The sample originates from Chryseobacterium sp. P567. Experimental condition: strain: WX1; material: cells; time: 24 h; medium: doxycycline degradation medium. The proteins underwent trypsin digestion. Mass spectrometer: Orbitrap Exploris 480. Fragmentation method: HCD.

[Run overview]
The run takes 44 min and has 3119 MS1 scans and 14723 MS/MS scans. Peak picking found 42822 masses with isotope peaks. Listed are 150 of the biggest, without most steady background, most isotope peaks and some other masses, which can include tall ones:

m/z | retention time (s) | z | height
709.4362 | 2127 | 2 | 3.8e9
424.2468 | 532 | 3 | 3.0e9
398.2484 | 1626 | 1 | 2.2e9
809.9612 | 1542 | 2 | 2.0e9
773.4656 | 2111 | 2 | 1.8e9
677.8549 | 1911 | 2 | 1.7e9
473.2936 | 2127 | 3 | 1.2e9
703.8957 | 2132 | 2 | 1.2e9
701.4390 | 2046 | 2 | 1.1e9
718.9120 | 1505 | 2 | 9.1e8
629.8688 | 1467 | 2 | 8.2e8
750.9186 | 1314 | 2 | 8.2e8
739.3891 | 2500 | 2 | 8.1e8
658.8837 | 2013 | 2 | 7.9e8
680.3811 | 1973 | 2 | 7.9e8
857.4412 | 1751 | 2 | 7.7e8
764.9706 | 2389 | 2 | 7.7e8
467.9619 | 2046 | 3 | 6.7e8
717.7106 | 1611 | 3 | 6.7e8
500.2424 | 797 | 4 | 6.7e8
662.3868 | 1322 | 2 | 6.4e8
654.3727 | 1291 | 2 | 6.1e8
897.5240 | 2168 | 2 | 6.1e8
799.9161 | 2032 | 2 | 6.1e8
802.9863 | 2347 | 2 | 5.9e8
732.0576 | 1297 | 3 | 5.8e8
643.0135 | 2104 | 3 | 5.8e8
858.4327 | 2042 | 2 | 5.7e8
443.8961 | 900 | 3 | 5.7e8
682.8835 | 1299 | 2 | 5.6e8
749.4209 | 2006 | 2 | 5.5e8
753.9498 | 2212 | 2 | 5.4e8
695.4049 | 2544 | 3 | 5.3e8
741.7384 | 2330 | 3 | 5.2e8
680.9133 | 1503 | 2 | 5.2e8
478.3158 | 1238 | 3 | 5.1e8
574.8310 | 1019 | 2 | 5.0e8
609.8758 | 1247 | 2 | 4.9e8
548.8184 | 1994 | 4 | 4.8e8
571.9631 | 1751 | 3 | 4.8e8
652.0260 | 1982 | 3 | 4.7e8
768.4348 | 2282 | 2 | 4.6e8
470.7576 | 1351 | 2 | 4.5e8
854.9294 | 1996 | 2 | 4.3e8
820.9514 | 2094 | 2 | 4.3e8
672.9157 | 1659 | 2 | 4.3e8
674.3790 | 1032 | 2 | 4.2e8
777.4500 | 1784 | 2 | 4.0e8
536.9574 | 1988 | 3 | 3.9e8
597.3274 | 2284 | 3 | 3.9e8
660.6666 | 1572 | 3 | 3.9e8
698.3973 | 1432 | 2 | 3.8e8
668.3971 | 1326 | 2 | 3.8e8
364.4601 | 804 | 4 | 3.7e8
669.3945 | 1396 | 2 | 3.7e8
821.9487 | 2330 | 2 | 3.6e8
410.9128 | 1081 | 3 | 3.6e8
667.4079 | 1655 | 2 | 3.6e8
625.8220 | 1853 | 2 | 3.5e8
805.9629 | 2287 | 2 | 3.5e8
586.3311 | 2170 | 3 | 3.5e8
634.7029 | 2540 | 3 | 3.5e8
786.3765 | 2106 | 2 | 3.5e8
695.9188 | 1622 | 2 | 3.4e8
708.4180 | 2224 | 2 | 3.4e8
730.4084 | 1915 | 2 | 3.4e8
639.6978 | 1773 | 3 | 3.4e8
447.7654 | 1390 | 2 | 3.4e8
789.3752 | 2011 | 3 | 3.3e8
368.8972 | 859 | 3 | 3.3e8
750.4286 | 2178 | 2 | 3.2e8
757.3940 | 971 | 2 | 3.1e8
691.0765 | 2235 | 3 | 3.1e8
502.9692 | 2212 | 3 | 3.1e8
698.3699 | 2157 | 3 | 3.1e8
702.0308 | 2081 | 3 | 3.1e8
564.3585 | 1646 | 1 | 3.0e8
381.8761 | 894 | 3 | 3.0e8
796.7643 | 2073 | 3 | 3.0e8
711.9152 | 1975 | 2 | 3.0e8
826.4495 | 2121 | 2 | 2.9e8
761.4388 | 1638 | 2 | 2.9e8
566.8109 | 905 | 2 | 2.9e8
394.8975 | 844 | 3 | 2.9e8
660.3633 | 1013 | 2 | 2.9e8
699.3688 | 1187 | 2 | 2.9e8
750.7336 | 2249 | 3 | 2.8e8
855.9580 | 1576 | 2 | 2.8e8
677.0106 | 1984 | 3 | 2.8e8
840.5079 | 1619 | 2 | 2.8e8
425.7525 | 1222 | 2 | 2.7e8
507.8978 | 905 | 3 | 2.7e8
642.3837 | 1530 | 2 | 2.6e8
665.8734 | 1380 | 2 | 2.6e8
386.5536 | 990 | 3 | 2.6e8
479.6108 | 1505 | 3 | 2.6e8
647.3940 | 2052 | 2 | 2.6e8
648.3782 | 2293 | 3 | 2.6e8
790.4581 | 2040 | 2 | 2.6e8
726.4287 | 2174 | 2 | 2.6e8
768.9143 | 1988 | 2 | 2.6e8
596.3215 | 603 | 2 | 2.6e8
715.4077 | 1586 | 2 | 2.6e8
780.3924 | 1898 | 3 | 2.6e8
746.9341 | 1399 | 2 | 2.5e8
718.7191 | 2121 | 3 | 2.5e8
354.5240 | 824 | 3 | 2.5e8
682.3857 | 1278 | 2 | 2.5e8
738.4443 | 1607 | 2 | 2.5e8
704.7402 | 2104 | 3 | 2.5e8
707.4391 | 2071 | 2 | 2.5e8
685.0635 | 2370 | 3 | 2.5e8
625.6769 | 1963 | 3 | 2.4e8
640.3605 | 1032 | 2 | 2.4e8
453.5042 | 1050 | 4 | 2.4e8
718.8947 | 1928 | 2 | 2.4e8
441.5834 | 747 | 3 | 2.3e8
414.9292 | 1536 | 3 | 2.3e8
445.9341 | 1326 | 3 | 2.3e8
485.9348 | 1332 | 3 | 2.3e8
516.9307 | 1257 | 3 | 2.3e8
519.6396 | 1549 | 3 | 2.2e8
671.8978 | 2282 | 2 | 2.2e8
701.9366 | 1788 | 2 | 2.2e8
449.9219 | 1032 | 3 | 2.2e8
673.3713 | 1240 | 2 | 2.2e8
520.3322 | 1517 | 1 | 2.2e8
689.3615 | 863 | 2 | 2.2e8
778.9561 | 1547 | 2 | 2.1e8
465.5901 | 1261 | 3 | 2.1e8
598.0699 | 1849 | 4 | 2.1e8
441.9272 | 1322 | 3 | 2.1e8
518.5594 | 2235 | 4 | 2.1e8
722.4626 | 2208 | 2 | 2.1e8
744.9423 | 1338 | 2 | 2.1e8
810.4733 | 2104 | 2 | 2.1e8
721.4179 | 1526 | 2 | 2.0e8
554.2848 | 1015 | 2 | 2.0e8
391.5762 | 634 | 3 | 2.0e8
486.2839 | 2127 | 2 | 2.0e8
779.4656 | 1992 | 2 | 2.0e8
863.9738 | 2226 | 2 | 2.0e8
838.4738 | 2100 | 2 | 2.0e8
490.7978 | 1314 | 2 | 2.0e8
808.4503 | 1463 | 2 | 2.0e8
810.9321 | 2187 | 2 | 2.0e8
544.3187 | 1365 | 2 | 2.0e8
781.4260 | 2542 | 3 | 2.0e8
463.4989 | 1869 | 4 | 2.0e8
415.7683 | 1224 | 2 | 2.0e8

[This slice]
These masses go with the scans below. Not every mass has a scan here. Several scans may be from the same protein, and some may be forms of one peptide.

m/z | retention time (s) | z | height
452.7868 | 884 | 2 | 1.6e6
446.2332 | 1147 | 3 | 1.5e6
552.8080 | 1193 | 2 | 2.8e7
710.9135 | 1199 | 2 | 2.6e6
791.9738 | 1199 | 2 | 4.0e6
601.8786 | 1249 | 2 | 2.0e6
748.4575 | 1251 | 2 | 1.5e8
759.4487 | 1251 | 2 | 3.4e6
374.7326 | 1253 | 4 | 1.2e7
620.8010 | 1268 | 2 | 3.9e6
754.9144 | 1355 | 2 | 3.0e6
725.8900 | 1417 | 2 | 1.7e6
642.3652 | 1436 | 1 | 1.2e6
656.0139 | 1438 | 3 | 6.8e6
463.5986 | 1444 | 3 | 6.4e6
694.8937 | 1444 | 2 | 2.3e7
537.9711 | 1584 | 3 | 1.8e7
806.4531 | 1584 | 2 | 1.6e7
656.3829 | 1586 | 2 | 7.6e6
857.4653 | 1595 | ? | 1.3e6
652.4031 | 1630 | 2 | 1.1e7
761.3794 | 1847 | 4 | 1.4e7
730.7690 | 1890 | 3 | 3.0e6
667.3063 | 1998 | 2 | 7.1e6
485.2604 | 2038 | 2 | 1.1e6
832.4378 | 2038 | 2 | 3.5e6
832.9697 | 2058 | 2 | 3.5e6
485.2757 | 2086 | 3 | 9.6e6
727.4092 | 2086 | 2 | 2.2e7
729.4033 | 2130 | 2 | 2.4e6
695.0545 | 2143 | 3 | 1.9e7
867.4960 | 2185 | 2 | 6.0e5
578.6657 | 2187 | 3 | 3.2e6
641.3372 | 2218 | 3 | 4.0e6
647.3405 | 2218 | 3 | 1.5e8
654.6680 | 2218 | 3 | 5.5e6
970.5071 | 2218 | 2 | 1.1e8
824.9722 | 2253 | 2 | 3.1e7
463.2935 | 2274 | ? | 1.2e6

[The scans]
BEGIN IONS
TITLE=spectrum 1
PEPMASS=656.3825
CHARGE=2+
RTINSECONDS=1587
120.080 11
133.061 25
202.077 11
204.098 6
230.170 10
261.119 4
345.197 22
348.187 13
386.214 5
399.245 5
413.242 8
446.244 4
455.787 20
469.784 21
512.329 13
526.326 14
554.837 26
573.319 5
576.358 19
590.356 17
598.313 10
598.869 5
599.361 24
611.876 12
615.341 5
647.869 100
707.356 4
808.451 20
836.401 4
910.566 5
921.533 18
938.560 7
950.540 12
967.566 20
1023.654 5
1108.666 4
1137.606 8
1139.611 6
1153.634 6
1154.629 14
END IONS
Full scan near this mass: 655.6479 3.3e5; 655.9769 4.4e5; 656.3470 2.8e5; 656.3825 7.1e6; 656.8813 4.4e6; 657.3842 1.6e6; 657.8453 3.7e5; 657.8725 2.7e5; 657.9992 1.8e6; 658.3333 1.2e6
Top candidate: (tmt)-DNRPLLIGAN [secure, 99%]
Protein: LD-carboxypeptidase (EU348_19180, A0A411DS46, Chryseobacterium indologenes)
Ions assigned:
647.869,parent-NH3++
554.837,b8++
133.061,y1
345.197,b1
469.784,b6++
808.451,b5-NH3
967.566,y9
921.533,b6-NH3
590.356,b9++
526.326,b7++
950.540,y9-NH3
598.313,b3-NH3
230.170,intact tag
413.242,b5++
938.560,b6
204.098,y2
615.341,b3
910.566,a6
261.119,y3
1108.666,b8

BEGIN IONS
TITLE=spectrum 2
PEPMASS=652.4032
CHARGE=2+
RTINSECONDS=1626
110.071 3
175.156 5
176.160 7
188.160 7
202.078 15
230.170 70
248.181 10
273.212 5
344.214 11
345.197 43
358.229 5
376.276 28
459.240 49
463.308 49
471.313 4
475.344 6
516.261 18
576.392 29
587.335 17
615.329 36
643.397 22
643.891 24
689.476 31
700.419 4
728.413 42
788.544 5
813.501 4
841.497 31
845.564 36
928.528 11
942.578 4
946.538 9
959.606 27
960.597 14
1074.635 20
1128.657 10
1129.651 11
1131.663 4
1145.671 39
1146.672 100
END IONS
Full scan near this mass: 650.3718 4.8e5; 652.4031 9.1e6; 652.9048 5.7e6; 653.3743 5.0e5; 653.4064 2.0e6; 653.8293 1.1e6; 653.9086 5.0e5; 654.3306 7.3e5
Top candidate: (tmt)-NN(deam)GVLISK(tmt) [favoured, 80%] / (tmt)-N(deam)NGVLISK(tmt) [outside chance, 15%]
Protein: Large ribosomal subunit assembly factor BipA (typA, A0A411DHI4, Chryseobacterium indologenes)
Ions assigned (top candidate):
230.170,intact tag
459.240,b2
463.308,y2
728.413,b5
615.329,b4
845.564,y6
689.476,y4
841.497,b6
576.392,y3
376.276,y1
643.891,parent-NH3++
643.397,parent-H2O++
516.261,b3
587.335,a4
960.597,y7
928.528,b7
344.214,b1
788.544,y5
700.419,a5
813.501,a6
942.578,y7-H2O

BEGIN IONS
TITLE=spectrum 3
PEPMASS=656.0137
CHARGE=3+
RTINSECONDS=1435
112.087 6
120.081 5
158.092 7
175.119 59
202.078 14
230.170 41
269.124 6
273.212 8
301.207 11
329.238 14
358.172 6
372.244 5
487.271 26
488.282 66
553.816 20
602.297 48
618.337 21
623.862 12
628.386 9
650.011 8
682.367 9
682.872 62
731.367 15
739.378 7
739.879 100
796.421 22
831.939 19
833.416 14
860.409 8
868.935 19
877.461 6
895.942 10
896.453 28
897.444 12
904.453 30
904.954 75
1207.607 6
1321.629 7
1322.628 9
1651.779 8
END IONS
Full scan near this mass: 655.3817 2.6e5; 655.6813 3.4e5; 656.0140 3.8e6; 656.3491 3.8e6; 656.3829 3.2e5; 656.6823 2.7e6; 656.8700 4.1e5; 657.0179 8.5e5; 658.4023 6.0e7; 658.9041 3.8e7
Top candidate: (tmt)-AADDFK(tmt)EQDLAER [secure, 99%]
Protein: TIGR01777 family protein (EU348_15875, A0A411DQH0, Chryseobacterium indologenes)
Ions assigned:
739.879,b9++
488.282,y4
682.872,y9++
175.119,y1
602.297,b4
230.170,intact tag
896.453,b12++
487.271,b3
796.421,b10++
618.337,b7++
553.816,b6++
831.939,b11++
731.367,y6
833.416,y12++
301.207,b1
682.367,b8++
860.409,y7
650.011,parent-H2O+++
273.212,a1
158.092,y1-NH3
112.087,imm R-NH3
358.172,y3-NH3
120.081,imm F
372.244,b2

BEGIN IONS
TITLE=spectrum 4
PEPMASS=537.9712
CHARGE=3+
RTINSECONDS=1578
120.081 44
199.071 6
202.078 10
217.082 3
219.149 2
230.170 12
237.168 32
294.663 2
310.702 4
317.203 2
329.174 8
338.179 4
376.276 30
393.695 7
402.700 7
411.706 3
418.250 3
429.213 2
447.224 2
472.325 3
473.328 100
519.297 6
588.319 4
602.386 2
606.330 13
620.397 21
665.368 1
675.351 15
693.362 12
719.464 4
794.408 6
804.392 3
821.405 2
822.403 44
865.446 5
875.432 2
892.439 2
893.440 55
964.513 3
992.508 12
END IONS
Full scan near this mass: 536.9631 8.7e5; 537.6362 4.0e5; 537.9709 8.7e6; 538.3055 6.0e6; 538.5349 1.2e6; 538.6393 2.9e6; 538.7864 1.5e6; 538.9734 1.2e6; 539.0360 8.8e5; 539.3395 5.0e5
Top candidate: (tmt)-STTSSEAVFPK(tmt) [secure, 99%]
Protein: Cation:dicarboxylase symporter family transporter (EU348_04805, A0A411DJG8, Chryseobacterium indologenes)
Ions assigned:
473.328,y2
893.440,b7
120.081,imm F
822.403,b6
237.168,y2++
376.276,y1
620.397,y3
675.351,b5-H2O
606.330,b4
992.508,b8
693.362,b5
230.170,intact tag
199.071,internal SE-H2O
794.408,a6
519.297,b3
865.446,a7
310.702,y3++
588.319,b4-H2O
719.464,y4
418.250,b2
804.392,b6-H2O
217.082,internal SE
964.513,a8
602.386,y3-H2O
447.224,internal EAVF
875.432,b7-H2O
317.203,b1
665.368,a5

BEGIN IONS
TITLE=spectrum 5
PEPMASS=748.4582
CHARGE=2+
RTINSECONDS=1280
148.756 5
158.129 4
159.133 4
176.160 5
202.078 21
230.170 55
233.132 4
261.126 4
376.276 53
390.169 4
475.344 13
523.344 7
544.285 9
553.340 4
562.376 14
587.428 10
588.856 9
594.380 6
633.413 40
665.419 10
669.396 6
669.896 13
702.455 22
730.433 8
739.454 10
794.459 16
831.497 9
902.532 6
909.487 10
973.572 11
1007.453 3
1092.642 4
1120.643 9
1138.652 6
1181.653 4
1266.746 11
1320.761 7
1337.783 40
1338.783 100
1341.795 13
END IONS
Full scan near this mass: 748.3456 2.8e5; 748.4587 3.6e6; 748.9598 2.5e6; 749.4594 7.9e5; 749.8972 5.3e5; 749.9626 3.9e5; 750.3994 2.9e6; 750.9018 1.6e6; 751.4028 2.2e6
Top candidate: (tmt)-K(tmt)DEAAFK(tmt) [secure, 99%]
Protein: Large ribosomal subunit protein uL5 (rplE, A0A1Z3W7G2, Chryseobacterium indologenes)
Ions assigned:
230.170,intact tag
376.276,y1
702.455,b2
794.459,y5
973.572,b5
909.487,y6
739.454,parent-H2O++
665.419,y4
587.428,b1
831.497,b3
1120.643,b6
523.344,y2
902.532,b4
594.380,y3
1092.642,a6

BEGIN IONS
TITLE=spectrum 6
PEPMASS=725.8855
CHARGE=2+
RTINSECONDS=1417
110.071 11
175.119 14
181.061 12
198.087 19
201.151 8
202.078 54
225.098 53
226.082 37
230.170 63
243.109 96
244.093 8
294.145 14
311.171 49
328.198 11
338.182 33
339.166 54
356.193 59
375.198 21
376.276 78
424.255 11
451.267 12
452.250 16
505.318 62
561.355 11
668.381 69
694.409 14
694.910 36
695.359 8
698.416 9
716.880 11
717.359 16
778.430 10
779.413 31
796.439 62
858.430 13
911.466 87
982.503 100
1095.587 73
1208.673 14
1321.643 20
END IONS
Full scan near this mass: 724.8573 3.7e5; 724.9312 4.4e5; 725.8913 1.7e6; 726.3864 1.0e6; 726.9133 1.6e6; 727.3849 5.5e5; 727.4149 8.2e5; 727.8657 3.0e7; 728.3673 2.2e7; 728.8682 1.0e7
Top candidate: QNILADQYEK(tmt) [probable, 90%]
Protein: DUF4294 domain-containing protein (EU348_21200, A0A411DTA9, Chryseobacterium indologenes)
Ions assigned:
982.503,y6
243.109,b2
911.466,y5
376.276,y1
1095.587,y7
668.381,y3
230.170,intact tag
796.439,y4
505.318,y2
356.193,b3
339.166,b3-NH3
225.098,b2-H2O
226.082,b2-NH3
338.182,b3-H2O
779.413,y4-NH3
452.250,b4-NH3
1208.673,y8
451.267,b4-H2O
716.880,parent-H2O++
328.198,a3
778.430,y4-H2O
244.093,internal DQ

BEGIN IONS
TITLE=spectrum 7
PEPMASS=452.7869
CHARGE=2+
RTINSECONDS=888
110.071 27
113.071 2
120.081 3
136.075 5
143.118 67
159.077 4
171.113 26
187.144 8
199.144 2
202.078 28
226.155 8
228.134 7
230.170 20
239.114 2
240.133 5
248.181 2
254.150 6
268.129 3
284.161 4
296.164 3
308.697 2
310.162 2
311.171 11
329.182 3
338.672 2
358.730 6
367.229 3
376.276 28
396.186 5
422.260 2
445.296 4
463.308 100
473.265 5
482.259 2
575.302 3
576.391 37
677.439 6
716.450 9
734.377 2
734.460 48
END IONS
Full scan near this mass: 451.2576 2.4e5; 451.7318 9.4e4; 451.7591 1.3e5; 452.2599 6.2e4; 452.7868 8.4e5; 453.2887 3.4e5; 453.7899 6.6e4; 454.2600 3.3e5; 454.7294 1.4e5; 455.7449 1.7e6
Top candidate: AVGTISK(tmt) [secure, 98%]
Protein: Large ribosomal subunit protein uL5 (rplE, A0A1Z3W7G2, Chryseobacterium indologenes)
Ions assigned:
463.308,y2
143.118,a2
734.460,y5
576.391,y3
376.276,y1
171.113,b2
230.170,intact tag
311.171,b4-H2O
716.450,y5-H2O
228.134,b3
677.439,y4
358.730,y5-H2O++
159.077,internal GT
445.296,y2-H2O
329.182,b4

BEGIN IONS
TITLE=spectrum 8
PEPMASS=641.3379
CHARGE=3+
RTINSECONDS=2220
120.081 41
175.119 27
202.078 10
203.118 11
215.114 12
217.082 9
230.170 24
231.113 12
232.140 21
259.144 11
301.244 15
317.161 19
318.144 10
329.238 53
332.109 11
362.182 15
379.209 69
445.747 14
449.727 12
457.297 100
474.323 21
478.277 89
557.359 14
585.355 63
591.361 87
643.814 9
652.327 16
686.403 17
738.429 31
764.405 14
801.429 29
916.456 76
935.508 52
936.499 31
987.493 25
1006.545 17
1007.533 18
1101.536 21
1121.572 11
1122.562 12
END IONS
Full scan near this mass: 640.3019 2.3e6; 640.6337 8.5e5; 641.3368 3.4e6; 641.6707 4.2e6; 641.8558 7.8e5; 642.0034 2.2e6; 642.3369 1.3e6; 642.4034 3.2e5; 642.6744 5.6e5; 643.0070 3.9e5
Top candidate: (tmt)-VQQTDDANT(-h2o)FLVFGR [probable, 90%]
Protein: Large ribosomal subunit assembly factor BipA (typA, A0A411DHI4, Chryseobacterium indologenes)
Ions assigned:
457.297,b2
478.277,y4
591.361,y5
916.456,b6
379.209,y3
585.355,b3
329.238,b1
935.508,y8
120.081,imm F
738.429,y6
801.429,b5
175.119,y1
987.493,b7
230.170,intact tag
1101.536,b8
232.140,y2
1006.545,y9
686.403,b4
301.244,a1
362.182,y3-NH3
557.359,a3
215.114,y2-NH3
231.113,internal T(-h2o)F
1121.572,y10
203.118,internal T(-h2o)F-CO
332.109,internal TDD
217.082,internal TD

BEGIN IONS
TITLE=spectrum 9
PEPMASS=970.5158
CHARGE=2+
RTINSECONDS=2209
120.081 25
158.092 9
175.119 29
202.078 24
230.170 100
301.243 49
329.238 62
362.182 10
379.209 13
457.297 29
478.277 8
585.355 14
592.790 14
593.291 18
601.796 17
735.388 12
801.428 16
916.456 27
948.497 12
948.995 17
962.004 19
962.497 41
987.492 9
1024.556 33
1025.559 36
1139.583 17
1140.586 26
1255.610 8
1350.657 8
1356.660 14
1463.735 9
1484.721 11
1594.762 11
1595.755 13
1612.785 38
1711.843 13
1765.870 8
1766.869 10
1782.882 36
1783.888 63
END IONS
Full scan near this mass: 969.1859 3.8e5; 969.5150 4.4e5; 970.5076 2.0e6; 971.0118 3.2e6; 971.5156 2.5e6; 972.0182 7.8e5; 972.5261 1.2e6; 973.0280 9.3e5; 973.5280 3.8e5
Relative to scan 8, this peptide measures about 18.03 Da heavier. Recurring here: that scan's b2, b3, b5, b6, b7, y1, y3 and y4. Moved by the same mass: that scan's y9 to 1024.556, y10 to 1139.583.
Top candidate: (tmt)-VQQTDDANTFLVFGR [probable, 90%]
Protein: Large ribosomal subunit assembly factor BipA (typA, A0A411DHI4, Chryseobacterium indologenes)
Ions assigned:
230.170,intact tag
329.238,b1
301.243,a1
1025.559,y9 iso1
1024.556,y9
457.297,b2
175.119,y1
916.456,b6
120.081,imm F
1139.583,y10
801.428,b5
585.355,b3
379.209,y3
362.182,y3-NH3
987.492,b7
158.092,y1-NH3
478.277,y4

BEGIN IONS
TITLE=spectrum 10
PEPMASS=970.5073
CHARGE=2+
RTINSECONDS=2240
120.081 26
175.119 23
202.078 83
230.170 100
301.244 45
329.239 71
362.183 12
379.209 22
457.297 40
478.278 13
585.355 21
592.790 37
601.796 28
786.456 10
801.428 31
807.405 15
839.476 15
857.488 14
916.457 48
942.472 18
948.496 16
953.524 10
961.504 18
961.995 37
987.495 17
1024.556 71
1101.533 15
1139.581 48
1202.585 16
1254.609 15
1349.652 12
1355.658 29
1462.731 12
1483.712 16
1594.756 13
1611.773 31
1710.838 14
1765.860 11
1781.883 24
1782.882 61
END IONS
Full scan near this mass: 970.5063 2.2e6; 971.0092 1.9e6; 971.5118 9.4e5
The same precursor as scan 9. The peaks in common include that scan's b5, b6, b7, y1, y3, y4, y9 and y10.
Top candidate: (tmt)-VQQTDDANTFLVFGR [secure, 99%]
Protein: Large ribosomal subunit assembly factor BipA (typA, A0A411DHI4, Chryseobacterium indologenes)
Ions assigned:
230.170,intact tag
329.239,b1
1024.556,y9
916.457,b6
1139.581,y10
301.244,a1
457.297,b2
961.995,parent-NH3++
801.428,b5
1611.773,y14
1355.658,y12
120.081,imm F
175.119,y1
379.209,y3
585.355,b3
961.504,parent-H2O++
987.495,b7
1202.585,b9
1483.712,y13
1101.533,b8
1254.609,y11
839.476,y7
1594.756,y14-NH3
478.278,y4
362.183,y3-NH3
1349.652,b10
1462.731,b11
953.524,y8

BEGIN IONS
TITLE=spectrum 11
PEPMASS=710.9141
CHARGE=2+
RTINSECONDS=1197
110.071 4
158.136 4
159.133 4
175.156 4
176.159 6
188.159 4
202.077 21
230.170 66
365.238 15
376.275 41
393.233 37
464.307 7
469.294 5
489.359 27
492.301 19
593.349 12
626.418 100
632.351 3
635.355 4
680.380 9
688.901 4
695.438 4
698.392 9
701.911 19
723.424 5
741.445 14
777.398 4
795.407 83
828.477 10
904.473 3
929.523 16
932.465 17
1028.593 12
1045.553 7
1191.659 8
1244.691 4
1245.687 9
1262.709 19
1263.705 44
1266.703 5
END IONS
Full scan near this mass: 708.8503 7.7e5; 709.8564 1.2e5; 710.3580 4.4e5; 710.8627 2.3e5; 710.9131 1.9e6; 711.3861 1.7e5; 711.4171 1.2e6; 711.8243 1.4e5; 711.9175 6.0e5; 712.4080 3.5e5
Top candidate: (tmt)-YVTSN(deam)HLK(tmt) [secure, 99%]
Protein: Large ribosomal subunit assembly factor BipA (typA, A0A411DHI4, Chryseobacterium indologenes)
Ions assigned:
626.418,y3
795.407,b5
230.170,intact tag
376.275,y1
393.233,b1
489.359,y2
492.301,b2
701.911,parent-H2O++
932.465,b6
929.523,y6
365.238,a1
741.445,y4
593.349,b3
1028.593,y7
828.477,y5
680.380,b4
464.307,a2
1045.553,b7
110.071,imm H
777.398,b5-H2O
904.473,a6

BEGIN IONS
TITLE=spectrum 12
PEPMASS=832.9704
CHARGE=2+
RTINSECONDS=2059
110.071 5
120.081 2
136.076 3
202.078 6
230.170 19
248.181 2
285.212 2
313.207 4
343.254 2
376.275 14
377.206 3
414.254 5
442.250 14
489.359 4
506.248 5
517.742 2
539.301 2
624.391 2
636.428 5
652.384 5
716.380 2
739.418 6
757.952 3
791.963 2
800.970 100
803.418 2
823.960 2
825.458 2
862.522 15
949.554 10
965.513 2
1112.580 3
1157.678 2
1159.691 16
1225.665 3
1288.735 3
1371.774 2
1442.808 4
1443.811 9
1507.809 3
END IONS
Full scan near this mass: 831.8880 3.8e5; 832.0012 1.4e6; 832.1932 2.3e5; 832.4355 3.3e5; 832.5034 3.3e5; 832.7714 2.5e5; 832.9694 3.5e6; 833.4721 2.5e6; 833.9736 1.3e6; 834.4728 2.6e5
Top candidate: (tmt)-M(ox)EPISPEFIK(tmt) [secure, 99%]
Protein: Peptidoglycan synthetase (EG352_20395, A0AAD1DXH0, Chryseobacterium indologenes)
Ions assigned:
800.970,parent-CH4SO++
230.170,intact tag
1159.691,y8
862.522,y5
442.250,b2-CH4SO
376.275,y1
949.554,y6
739.418,b5-CH4SO
636.428,y3
506.248,b2
652.384,b4-CH4SO
489.359,y2
377.206,b1
1288.735,y9
1225.665,b9-CH4SO
1112.580,b8-CH4SO
965.513,b7-CH4SO
803.418,b5
120.081,imm F
716.380,b4
539.301,b3-CH4SO
823.960,parent-H2O++

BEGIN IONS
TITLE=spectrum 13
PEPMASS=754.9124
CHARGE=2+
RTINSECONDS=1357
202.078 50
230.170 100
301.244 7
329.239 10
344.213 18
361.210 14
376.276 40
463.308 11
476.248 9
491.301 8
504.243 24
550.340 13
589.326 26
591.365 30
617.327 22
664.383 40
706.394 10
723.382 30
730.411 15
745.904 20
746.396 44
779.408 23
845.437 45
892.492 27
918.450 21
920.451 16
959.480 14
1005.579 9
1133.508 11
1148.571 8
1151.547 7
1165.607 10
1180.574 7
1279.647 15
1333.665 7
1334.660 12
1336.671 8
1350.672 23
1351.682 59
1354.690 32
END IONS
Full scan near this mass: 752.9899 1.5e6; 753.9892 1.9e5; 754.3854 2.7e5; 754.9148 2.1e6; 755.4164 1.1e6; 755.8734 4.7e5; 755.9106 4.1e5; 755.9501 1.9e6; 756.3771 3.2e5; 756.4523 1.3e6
Top candidate: (tmt)-NC(cam)ILN(deam)NSSK(tmt) [secure, 99%]
Protein: Uncharacterized protein (EG352_04845, A0A4U8VIG1, Chryseobacterium indologenes)
Ions assigned:
230.170,intact tag
845.437,b5
746.396,parent-NH3++
664.383,y4
376.276,y1
892.492,y6
504.243,b2
779.408,y5
617.327,b3
745.904,parent-H2O++
344.213,b1
730.411,b4
959.480,b6
550.340,y3
463.308,y2
1165.607,y8
1005.579,y7
476.248,a2
1148.571,y8-NH3

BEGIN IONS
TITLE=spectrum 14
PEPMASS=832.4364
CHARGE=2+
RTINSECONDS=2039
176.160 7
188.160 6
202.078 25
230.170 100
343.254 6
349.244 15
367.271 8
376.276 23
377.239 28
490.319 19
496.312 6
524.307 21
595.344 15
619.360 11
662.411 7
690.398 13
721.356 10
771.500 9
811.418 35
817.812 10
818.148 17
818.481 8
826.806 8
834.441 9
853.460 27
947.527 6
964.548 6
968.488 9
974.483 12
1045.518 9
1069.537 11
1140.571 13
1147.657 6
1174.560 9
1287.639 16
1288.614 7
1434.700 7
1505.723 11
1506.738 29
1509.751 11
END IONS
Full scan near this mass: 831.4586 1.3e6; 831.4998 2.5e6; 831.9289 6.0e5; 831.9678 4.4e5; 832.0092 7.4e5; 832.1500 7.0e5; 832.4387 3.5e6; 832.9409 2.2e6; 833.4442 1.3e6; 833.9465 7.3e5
Top candidate: (tmt)-FFATDYAENK(tmt) [secure, 99%]
Protein: a variant or close relative of Uncharacterized protein (EU348_06395, A0A411DKH6, Chryseobacterium indologenes)
Ions assigned:
230.170,intact tag
811.418,b5
377.239,b1
853.460,y5
376.276,y1
524.307,b2
490.319,y2
1287.639,y9
595.344,b3
349.244,a1
690.398,y4
1140.571,y8
974.483,b6
1069.537,y7
619.360,y3
1045.518,b7
1174.560,b8
968.488,y6
1288.614,b9
496.312,a2

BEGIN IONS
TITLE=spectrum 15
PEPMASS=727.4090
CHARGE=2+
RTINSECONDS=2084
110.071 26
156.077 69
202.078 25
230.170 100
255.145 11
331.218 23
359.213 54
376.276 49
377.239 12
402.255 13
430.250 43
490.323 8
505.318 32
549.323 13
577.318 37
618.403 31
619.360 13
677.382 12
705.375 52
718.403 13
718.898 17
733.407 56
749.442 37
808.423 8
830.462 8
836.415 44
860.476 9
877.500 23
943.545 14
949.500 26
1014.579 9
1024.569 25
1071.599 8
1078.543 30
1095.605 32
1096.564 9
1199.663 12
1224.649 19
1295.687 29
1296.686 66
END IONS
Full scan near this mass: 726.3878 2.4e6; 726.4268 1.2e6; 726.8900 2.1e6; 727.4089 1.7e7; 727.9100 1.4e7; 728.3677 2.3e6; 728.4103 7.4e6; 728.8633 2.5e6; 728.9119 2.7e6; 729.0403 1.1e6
Top candidate: (tmt)-EAFQMLEK(tmt) [secure, 99%]
Protein: Isopenicillin N synthase family oxygenase (EU348_13825, A0A411DPB5, Chryseobacterium indologenes)
Ions assigned:
230.170,intact tag
359.213,b1
705.375,b4
376.276,y1
836.415,b5
430.250,b2
577.318,b3
749.442,y4
505.318,y2
1095.605,y7
618.403,y3
1078.543,b7
949.500,b6
1024.569,y6
331.218,a1
877.500,y5
718.898,parent-NH3++
718.403,parent-H2O++
549.323,a3
402.255,a2
677.382,a4
860.476,y5-NH3
808.423,a5

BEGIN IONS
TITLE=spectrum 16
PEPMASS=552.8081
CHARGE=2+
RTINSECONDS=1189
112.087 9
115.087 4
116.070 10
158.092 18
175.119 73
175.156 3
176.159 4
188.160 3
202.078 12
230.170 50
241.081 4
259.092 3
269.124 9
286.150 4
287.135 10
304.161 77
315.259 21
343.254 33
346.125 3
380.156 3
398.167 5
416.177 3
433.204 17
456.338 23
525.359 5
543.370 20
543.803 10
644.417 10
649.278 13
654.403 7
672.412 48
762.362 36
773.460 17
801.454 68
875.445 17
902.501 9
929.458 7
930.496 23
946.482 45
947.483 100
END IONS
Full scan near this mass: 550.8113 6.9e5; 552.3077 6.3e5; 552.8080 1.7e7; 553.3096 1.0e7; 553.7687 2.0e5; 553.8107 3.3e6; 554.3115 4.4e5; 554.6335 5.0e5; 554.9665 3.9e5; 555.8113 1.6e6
Top candidate: (tmt)-ILSEEER [uncertain, 60%] / (tmt)-LLSEEER [uncertain, 40%]
Protein: Large ribosomal subunit assembly factor BipA (typA, A0A411DHI4, Chryseobacterium indologenes)
Ions assigned (top candidate):
304.161,y2
175.119,y1
801.454,b5
230.170,intact tag
672.412,b4
762.362,y6
343.254,b1
456.338,b2
930.496,b6
315.259,a1
543.370,b3
158.092,y1-NH3
773.460,a5
433.204,y3
649.278,y5
644.417,a4
543.803,parent-H2O++
287.135,y2-NH3
902.501,a6
112.087,imm R-NH3
654.403,b4-H2O
525.359,b3-H2O
241.081,internal EE-H2O
286.150,y2-H2O
259.092,internal EE
346.125,internal SEE
416.177,y3-NH3

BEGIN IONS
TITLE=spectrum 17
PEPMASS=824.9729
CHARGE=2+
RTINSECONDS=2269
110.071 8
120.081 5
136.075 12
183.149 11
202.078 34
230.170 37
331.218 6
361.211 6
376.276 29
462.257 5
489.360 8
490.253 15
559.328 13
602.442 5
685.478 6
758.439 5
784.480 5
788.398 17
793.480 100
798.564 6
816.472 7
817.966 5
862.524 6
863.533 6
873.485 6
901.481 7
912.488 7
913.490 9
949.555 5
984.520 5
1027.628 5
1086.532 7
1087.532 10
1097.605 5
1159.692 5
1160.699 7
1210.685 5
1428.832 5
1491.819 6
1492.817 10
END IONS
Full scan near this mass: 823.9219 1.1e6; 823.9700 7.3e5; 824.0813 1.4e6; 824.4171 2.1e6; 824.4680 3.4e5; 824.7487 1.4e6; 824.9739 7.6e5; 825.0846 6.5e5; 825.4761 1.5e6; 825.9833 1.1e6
Relative to scan 12, this peptide measures about 16.00 Da lighter. The peaks in common include scan 12's y1, y2, y5, y6 and y8. Shifted by that mass: that scan's b1 to 361.211, b2 to 490.253.
Top candidate: (tmt)-MEPISPEFIK(tmt) [secure, 99%]
Protein: Peptidoglycan synthetase (EG352_20395, A0AAD1DXH0, Chryseobacterium indologenes)
Ions assigned:
230.170,intact tag
376.276,y1
490.253,b2
489.360,y2
1160.699,y8 iso1
863.533,y5 iso1
361.211,b1
862.524,y5
1159.692,y8
120.081,imm F
462.257,a2
949.555,y6

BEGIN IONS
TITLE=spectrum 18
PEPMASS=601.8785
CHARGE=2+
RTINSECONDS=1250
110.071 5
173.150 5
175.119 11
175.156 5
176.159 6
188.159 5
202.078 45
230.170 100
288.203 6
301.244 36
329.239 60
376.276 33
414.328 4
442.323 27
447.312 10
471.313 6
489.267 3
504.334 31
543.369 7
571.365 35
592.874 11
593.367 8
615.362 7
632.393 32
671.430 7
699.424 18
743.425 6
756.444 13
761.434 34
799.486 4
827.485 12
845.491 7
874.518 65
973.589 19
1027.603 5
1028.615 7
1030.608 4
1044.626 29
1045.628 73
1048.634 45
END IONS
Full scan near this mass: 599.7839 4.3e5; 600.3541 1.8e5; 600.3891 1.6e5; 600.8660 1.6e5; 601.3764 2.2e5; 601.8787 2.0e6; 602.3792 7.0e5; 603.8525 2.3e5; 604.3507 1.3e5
Top candidate: (tmt)-VLEQGAK(tmt) [secure, 99%]
Protein: Dihydropteroate synthase (folP, A0A411DQK3, Chryseobacterium indologenes)
Ions assigned:
230.170,intact tag
874.518,y6
329.239,b1
301.244,a1
571.365,b3
761.434,y5
376.276,y1
632.393,y4
504.334,y3
442.323,b2
699.424,b4
756.444,b5
827.485,b6
592.874,parent-H2O++
447.312,y2
593.367,parent-NH3++
615.362,y4-NH3
543.369,a3
671.430,a4
743.425,y5-H2O
414.328,a2
799.486,a6

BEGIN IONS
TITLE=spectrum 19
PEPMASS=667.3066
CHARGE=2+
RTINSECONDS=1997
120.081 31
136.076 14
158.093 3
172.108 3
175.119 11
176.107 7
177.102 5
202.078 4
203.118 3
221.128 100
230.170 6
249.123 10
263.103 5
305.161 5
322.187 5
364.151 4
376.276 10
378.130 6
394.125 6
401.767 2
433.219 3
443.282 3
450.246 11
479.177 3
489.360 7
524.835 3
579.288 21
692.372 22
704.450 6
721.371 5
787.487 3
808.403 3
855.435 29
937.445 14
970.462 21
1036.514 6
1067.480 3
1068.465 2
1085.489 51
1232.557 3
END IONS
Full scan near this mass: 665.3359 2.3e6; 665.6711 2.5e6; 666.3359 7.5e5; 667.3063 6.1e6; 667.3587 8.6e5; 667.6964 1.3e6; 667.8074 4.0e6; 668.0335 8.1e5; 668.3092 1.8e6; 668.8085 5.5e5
Top candidate: TFDDYIEQFR [secure, 99%]
Protein: Peptidoglycan synthetase (EG352_20395, A0AAD1DXH0, Chryseobacterium indologenes)
Ions assigned:
221.128,a2
1085.489,y8
120.081,imm F
855.435,y6
692.372,y5
970.462,y7
579.288,y4
136.076,imm Y
175.119,y1
450.246,y3
249.123,b2
394.125,internal DDY
378.130,internal FDD
322.187,y2
263.103,internal FD
305.161,y2-NH3
364.151,b3
433.219,y3-NH3
158.093,y1-NH3
1232.557,y9
1067.480,y8-H2O
479.177,b4
1068.465,y8-NH3

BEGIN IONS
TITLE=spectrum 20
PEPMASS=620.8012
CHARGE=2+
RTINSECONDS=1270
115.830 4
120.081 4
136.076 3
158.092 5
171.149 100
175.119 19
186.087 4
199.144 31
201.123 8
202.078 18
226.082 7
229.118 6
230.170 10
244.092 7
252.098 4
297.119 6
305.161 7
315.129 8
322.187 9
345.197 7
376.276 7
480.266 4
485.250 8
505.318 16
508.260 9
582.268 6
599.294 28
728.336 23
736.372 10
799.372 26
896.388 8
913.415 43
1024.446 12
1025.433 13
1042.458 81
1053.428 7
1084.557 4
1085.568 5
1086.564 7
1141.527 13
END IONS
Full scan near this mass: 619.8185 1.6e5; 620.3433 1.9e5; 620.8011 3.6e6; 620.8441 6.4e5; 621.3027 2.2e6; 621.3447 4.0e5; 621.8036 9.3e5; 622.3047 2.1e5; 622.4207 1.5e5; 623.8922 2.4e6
Top candidate: VVENAENYFR [secure, 99%]
Protein: Peptidoglycan synthetase (EG352_20395, A0AAD1DXH0, Chryseobacterium indologenes)
Ions assigned:
171.149,a2
1042.458,y8
913.415,y7
199.144,b2
599.294,y4
799.372,y6
728.336,y5
175.119,y1
1025.433,y8-NH3
1141.527,y9
1024.446,y8-H2O
322.187,y2
485.250,y3
315.129,internal ENA
896.388,y7-NH3
201.123,internal VE-CO
226.082,internal EN-H2O
244.092,internal EN
305.161,y2-NH3
229.118,internal VE
297.119,internal ENA-H2O
582.268,y4-NH3
158.092,y1-NH3
186.087,internal NA
120.081,imm F
136.076,imm Y

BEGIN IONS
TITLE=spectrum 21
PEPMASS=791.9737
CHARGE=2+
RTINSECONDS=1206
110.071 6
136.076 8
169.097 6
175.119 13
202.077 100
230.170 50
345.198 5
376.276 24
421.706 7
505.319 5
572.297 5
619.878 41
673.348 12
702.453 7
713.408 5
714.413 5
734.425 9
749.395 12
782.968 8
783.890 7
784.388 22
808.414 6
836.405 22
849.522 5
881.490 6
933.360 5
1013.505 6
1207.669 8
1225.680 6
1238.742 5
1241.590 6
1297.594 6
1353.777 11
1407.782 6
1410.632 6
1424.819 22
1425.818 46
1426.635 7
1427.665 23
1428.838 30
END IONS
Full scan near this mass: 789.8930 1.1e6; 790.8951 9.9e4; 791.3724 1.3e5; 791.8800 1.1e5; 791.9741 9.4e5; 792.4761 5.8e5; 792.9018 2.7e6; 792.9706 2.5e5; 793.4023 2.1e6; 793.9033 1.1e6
Top candidate: (tmt)-DK(tmt)FTQEK(tmt) [uncertain, 60%] / other [uncertain, 40%]
Protein: DUF2807 domain-containing protein (EU348_13955, A0A411DPE8, Chryseobacterium indologenes), if the peptide is right
Ions assigned:
230.170,intact tag
619.878,y6++
376.276,y1
734.425,y4
782.968,parent-H2O++
1207.669,b6
702.453,b2
881.490,y5
505.319,y2
849.522,b3
345.198,b1
1238.742,y6

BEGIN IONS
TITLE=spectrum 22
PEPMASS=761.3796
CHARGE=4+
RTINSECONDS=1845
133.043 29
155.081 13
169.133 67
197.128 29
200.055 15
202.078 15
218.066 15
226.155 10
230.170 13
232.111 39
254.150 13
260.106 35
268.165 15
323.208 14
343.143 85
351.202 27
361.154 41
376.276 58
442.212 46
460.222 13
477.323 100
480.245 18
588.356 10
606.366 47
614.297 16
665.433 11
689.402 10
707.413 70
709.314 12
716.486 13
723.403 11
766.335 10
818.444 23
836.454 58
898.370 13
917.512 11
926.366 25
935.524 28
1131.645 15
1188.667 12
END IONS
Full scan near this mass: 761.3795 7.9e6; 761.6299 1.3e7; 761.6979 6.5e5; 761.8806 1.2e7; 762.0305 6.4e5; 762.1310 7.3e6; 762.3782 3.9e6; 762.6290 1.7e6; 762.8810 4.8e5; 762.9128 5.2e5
Top candidate: no peptide assigned

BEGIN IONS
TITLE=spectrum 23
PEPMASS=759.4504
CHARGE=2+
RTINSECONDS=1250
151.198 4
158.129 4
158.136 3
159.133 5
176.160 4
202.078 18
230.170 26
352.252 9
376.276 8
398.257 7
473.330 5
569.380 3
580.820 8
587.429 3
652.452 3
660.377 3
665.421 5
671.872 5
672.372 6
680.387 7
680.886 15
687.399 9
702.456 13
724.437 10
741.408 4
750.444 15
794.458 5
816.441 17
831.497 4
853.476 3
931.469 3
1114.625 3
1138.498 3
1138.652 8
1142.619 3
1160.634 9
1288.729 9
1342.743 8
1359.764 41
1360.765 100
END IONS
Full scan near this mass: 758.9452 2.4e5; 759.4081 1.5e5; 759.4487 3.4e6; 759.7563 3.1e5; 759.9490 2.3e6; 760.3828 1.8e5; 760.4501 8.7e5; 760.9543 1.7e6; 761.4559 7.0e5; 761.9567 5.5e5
Relative to scan 5, the neutral mass is about 21.98 Da heavier. Recurring here: scan 5's b1, b2, y1 and y4. Shifted by that mass: scan 5's b3 to 853.476, b6 to 1142.619, y5 to 816.441, y6 to 931.469.
Top candidate: (tmt)-K(tmt)DEAAFK(tmt) + a sodium ion in place of a proton (+21.982 Da) (site open) [probable, 90%]
Protein: Large ribosomal subunit protein uL5 (rplE, A0A1Z3W7G2, Chryseobacterium indologenes)
Ions assigned:
230.170,intact tag
816.441,y5
750.444,parent-H2O++
702.456,b2
376.276,y1
665.421,y4
853.476,b3
1114.625,a6
587.429,b1
1142.619,b6
931.469,y6

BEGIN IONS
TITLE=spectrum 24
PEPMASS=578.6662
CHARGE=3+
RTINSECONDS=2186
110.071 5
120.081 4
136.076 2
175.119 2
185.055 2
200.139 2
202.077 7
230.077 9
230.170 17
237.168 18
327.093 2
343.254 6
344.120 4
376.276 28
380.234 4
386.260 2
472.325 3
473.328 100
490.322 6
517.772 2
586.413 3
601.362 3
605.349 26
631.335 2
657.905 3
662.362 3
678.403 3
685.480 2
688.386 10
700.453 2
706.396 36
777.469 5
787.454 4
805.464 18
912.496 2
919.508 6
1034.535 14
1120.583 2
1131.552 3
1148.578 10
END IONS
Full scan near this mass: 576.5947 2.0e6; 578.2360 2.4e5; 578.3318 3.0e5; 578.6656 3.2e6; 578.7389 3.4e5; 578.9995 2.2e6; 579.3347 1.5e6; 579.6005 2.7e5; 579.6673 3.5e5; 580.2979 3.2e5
Top candidate: (tmt)-LFDTVNDNLPK(tmt) [secure, 99%]
Protein: DUF1801 domain-containing protein (EU348_05810, A0A411DK55, Chryseobacterium indologenes)
Ions assigned:
473.328,y2
706.396,b4
376.276,y1
605.349,b3
805.464,b5
237.168,y2++
230.170,intact tag
1034.535,b7
688.386,b4-H2O
1148.578,b8
230.077,internal ND
343.254,b1
490.322,b2
919.508,b6
777.469,a5
344.120,internal NDN
787.454,b5-H2O
120.081,imm F
586.413,y3
1131.552,b8-NH3
678.403,a4
700.453,y4
912.496,y6-NH3
1120.583,a8

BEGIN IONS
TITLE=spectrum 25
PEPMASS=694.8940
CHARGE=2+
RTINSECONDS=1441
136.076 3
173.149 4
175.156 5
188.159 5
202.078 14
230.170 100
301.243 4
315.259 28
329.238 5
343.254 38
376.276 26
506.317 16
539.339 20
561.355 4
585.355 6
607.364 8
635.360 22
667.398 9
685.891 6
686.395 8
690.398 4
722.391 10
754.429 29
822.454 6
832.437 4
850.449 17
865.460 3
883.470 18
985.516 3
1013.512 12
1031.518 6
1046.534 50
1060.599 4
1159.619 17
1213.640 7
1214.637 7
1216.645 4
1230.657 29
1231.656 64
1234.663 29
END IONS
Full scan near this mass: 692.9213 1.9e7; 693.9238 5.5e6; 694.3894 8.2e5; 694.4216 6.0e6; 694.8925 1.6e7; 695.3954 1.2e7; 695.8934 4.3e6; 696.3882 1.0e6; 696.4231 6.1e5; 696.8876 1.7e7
Top candidate: (tmt)-IYESQYK(tmt) [secure, 99%]
Protein: DUF1801 domain-containing protein (EU348_05810, A0A411DK55, Chryseobacterium indologenes)
Ions assigned:
230.170,intact tag
1046.534,y6
343.254,b1
754.429,y4
315.259,a1
376.276,y1
635.360,b3
539.339,y2
883.470,y5
850.449,b5
506.317,b2
1013.512,b6
722.391,b4
667.398,y3
607.364,a3
686.395,parent-H2O++ iso1
822.454,a5
685.891,parent-H2O++
832.437,b5-H2O
136.076,imm Y
985.516,a6
865.460,y5-H2O

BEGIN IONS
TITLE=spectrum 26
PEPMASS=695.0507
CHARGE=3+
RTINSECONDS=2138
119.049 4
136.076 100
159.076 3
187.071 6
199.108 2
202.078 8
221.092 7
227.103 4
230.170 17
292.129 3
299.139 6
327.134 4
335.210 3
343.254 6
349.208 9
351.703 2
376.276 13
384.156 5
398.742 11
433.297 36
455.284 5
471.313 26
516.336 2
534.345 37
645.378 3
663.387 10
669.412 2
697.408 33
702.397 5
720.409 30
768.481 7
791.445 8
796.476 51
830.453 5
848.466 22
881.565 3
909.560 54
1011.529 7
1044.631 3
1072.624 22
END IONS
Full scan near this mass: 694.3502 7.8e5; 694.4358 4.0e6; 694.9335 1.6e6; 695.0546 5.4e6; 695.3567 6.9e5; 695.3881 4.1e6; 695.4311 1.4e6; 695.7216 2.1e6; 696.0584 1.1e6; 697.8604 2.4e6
Top candidate: (tmt)-IQPEVLYYGAGETGK(tmt) [secure, 99%]
Protein: PorT family protein (EU348_04925, A0A411DJL2, Chryseobacterium indologenes)
Ions assigned:
136.076,imm Y
909.560,b6
796.476,b5
534.345,y3
433.297,y2
697.408,b4
720.409,y5
471.313,b2
848.466,y7
1072.624,b7
230.170,intact tag
376.276,y1
663.387,y4
791.445,y6
221.092,internal YG
768.481,a5
1011.529,y8
187.071,internal GE
343.254,b1
299.139,internal YY-CO
830.453,y7-H2O
702.397,y5-H2O
384.156,internal YYG
327.134,internal YY
227.103,internal PE
881.565,a6
1044.631,a7
645.378,y4-H2O
159.076,internal TG
292.129,internal YGA
199.108,internal PE-CO
351.703,y5-H2O++
669.412,a4
516.336,y3-H2O

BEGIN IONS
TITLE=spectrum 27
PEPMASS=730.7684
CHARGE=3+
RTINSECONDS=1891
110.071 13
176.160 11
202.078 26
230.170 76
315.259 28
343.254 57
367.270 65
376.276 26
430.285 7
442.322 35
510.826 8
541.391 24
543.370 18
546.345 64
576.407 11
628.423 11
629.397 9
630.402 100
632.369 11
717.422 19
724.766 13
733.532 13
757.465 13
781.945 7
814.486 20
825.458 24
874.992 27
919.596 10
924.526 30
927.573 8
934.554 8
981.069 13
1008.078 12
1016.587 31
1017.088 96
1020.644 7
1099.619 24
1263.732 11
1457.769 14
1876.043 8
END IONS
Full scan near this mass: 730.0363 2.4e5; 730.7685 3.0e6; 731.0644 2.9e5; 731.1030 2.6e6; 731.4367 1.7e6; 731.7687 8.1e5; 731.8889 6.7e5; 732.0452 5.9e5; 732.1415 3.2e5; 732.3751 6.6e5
Top candidate: (tmt)-IVVSQ(deam)GLGDATADK(tmt)K(tmt) [secure, 99%]
Protein: Large ribosomal subunit protein uL5 (rplE, A0A1Z3W7G2, Chryseobacterium indologenes)
Ions assigned:
230.170,intact tag
367.270,y2++
546.345,y6++
343.254,b1
442.322,b2
924.526,y14++
315.259,a1
874.992,y13++
376.276,y1
825.458,y12++
541.391,b3
1099.619,b9
814.486,b6
717.422,y10++
1457.769,b13
733.532,y2
757.465,b5
724.766,parent-H2O+++
1263.732,y8
628.423,b4
632.369,y8++
919.596,y4
510.826,y5++
927.573,b7
1020.644,y5
781.945,y11++

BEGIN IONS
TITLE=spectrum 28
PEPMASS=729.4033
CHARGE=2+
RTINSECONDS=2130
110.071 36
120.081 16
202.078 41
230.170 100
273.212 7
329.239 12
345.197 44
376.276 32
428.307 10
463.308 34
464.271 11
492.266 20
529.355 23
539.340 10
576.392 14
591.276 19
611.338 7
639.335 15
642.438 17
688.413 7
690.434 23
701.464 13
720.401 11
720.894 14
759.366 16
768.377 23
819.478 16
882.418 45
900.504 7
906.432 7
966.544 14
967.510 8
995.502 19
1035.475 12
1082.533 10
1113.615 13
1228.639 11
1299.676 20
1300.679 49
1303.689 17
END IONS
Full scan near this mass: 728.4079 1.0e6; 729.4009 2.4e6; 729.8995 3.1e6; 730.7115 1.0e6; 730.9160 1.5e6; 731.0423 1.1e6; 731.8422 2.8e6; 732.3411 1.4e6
Top candidate: (tmt)-DFFENISK(tmt) [secure, 99%]
Protein: S-adenosyl-l-methionine hydroxide adenosyltransferase (EG352_04375, A0AAD0YTE5, Chryseobacterium indologenes)
Ions assigned:
230.170,intact tag
882.418,b5
345.197,b1
463.308,y2
376.276,y1
690.434,y4
768.377,b4
492.266,b2
995.502,b6
819.478,y5
120.081,imm F
639.335,b3
576.392,y3
966.544,y6
720.894,parent-NH3++
1113.615,y7
464.271,a2
720.401,parent-H2O++
1082.533,b7
967.510,a6
611.338,a3

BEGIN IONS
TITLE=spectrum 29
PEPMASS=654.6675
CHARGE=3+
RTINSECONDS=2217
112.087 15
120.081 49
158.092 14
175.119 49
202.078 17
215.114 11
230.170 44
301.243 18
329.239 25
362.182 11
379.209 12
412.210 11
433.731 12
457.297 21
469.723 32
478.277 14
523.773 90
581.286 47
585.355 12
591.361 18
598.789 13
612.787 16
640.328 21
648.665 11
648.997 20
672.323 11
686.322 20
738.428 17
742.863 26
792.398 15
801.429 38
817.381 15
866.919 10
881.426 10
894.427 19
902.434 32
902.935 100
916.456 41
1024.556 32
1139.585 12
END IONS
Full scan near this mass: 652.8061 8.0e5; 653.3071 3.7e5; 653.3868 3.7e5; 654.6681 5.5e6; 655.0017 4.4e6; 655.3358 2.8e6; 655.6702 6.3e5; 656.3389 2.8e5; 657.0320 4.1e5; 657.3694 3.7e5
Relative to scan 9, the neutral mass is about 21.96 Da heavier. Recurring here: that scan's b1, b2, b3, b5, y1, y3, y4 and y9.
Top candidate: (tmt)-VQQTDDANTFLVFGR and a sodium ion in place of a proton (+21.982 Da), position not fixed by the fragments [probable, 90%]
Protein: Large ribosomal subunit assembly factor BipA (typA, A0A411DHI4, Chryseobacterium indologenes)
Ions assigned:
175.119,y1
120.081,imm F
581.286,y10++
230.170,intact tag
801.429,b5
1024.556,y9
329.239,b1
457.297,b2
648.997,parent-NH3+++
591.361,y5
301.243,a1
738.428,y6
817.381,y14++
112.087,imm R-NH3
478.277,y4
158.092,y1-NH3
585.355,b3
379.209,y3
362.182,y3-NH3
215.114,y2-NH3
648.665,parent-H2O+++

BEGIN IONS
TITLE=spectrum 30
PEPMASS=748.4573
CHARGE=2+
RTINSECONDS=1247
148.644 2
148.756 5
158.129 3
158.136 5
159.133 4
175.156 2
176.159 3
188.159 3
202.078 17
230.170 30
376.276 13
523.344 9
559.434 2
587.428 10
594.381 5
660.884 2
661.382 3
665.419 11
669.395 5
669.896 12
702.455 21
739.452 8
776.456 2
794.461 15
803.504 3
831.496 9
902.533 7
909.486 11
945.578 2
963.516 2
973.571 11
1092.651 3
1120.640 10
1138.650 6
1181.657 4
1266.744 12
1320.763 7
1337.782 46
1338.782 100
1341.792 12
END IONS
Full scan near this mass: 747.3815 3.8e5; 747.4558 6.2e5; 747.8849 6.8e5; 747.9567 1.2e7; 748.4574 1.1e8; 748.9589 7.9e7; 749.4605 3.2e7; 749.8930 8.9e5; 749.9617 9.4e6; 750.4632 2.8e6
The same precursor as scan 5. Recurring here: that scan's b5, b6, y1, y2, y3, y4, y5 and y6.
Top candidate: (tmt)-K(tmt)DEAAFK(tmt) [secure, 99%]
Protein: Large ribosomal subunit protein uL5 (rplE, A0A1Z3W7G2, Chryseobacterium indologenes)
Ions assigned:
230.170,intact tag
702.455,b2
794.461,y5
376.276,y1
909.486,y6
665.419,y4
973.571,b5
1120.640,b6
587.428,b1
831.496,b3
523.344,y2
739.452,parent-H2O++
902.533,b4
594.381,y3
1092.651,a6
803.504,a3
559.434,a1
945.578,a5
776.456,y5-H2O

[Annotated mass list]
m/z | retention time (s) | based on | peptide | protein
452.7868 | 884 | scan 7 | AVGTISK(tmt) | rplE
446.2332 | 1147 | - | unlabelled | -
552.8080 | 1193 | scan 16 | (tmt)-ILSEEER (I or L uncertain) | typA
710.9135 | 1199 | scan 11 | (tmt)-YVTSN(deam)HLK(tmt) | typA
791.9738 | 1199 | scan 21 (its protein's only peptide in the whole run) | (tmt)-DK(tmt)FTQEK(tmt) (uncertain) | DUF2807 domain-containing protein (A0A411DPE8), if the peptide is right (rests on one peptide)
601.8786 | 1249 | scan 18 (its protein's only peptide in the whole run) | (tmt)-VLEQGAK(tmt) | folP (rests on one peptide)
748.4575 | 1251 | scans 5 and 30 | (tmt)-K(tmt)DEAAFK(tmt) | rplE
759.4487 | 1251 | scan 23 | (tmt)-K(tmt)DEAAFK(tmt) plus a sodium ion in place of a proton (+21.982 Da), site not determined | rplE
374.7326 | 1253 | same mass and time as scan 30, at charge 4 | (tmt)-K(tmt)DEAAFK(tmt) | rplE
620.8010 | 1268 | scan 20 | VVENAENYFR | Peptidoglycan synthetase (A0AAD1DXH0)
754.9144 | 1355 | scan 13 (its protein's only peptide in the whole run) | (tmt)-NC(cam)ILN(deam)NSSK(tmt) | Uncharacterized protein (A0A4U8VIG1) (rests on one peptide)
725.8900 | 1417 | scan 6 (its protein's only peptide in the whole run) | QNILADQYEK(tmt) | DUF4294 domain-containing protein (A0A411DTA9) (rests on one peptide)
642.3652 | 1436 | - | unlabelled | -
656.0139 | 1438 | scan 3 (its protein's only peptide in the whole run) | (tmt)-AADDFK(tmt)EQDLAER | TIGR01777 family protein (A0A411DQH0) (rests on one peptide)
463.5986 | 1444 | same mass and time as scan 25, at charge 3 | (tmt)-IYESQYK(tmt) | DUF1801 domain-containing protein (A0A411DK55)
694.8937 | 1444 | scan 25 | (tmt)-IYESQYK(tmt) | DUF1801 domain-containing protein (A0A411DK55)
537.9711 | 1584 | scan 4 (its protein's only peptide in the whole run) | (tmt)-STTSSEAVFPK(tmt) | Cation:dicarboxylase symporter family transporter (A0A411DJG8) (rests on one peptide)
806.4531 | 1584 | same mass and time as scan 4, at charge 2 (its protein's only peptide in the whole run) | (tmt)-STTSSEAVFPK(tmt) | Cation:dicarboxylase symporter family transporter (A0A411DJG8) (rests on one peptide)
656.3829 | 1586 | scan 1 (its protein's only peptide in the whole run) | (tmt)-DNRPLLIGAN | LD-carboxypeptidase (A0A411DS46) (rests on one peptide)
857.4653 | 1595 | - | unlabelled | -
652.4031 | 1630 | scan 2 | (tmt)-NN(deam)GVLISK(tmt) (site uncertain) | typA
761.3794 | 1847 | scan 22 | unlabelled | -
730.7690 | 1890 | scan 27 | (tmt)-IVVSQ(deam)GLGDATADK(tmt)K(tmt) | rplE
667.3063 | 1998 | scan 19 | TFDDYIEQFR | Peptidoglycan synthetase (A0AAD1DXH0)
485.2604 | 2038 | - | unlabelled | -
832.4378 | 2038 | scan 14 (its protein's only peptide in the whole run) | (tmt)-FFATDYAENK(tmt) | a variant or close relative of Uncharacterized protein (A0A411DKH6) (rests on one peptide)
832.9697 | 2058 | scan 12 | (tmt)-M(ox)EPISPEFIK(tmt) | Peptidoglycan synthetase (A0AAD1DXH0)
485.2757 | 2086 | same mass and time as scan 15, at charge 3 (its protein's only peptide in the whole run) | (tmt)-EAFQMLEK(tmt) | Isopenicillin N synthase family oxygenase (A0A411DPB5) (rests on one peptide)
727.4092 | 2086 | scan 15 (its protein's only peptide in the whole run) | (tmt)-EAFQMLEK(tmt) | Isopenicillin N synthase family oxygenase (A0A411DPB5) (rests on one peptide)
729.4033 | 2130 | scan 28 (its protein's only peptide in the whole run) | (tmt)-DFFENISK(tmt) | S-adenosyl-l-methionine hydroxide adenosyltransferase (A0AAD0YTE5) (rests on one peptide)
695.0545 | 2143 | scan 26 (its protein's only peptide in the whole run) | (tmt)-IQPEVLYYGAGETGK(tmt) | PorT family protein (A0A411DJL2) (rests on one peptide)
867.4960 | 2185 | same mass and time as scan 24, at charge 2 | (tmt)-LFDTVNDNLPK(tmt) | DUF1801 domain-containing protein (A0A411DK55)
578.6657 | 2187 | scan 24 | (tmt)-LFDTVNDNLPK(tmt) | DUF1801 domain-containing protein (A0A411DK55)
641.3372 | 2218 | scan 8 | (tmt)-VQQTDDANT(-h2o)FLVFGR | typA
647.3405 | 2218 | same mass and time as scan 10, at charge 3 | (tmt)-VQQTDDANTFLVFGR | typA
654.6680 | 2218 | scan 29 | (tmt)-VQQTDDANTFLVFGR and a sodium ion in place of a proton (+21.982 Da), position not fixed by the fragments | typA
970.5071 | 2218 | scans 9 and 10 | (tmt)-VQQTDDANTFLVFGR | typA
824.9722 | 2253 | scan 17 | (tmt)-MEPISPEFIK(tmt) | Peptidoglycan synthetase (A0AAD1DXH0)
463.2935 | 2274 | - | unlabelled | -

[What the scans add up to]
- Scans 2, 8, 9, 10, 11, 16 and 29: 4 peptides of Large ribosomal subunit assembly factor BipA (typA, A0A411DHI4, Chryseobacterium indologenes). These scans cover residues 322-329, 344-358, 479-486 and 586-592 of its 601 residues.
- Scans 5, 7, 23, 27 and 30: 3 peptides of Large ribosomal subunit protein uL5 (rplE, A0A1Z3W7G2, Chryseobacterium indologenes). These scans cover residues 37-51 and 68-81 of its 183 residues.
- Scans 12, 17, 19 and 20: 3 peptides of Peptidoglycan synthetase (EG352_20395, A0AAD1DXH0, Chryseobacterium indologenes). These scans cover residues 197-206, 230-239 and 390-399 of its 445 residues.
- Scans 24 and 25: 2 peptides of DUF1801 domain-containing protein (EU348_05810, A0A411DK55, Chryseobacterium indologenes). These scans cover residues 26-36 and 144-150 of its 151 residues.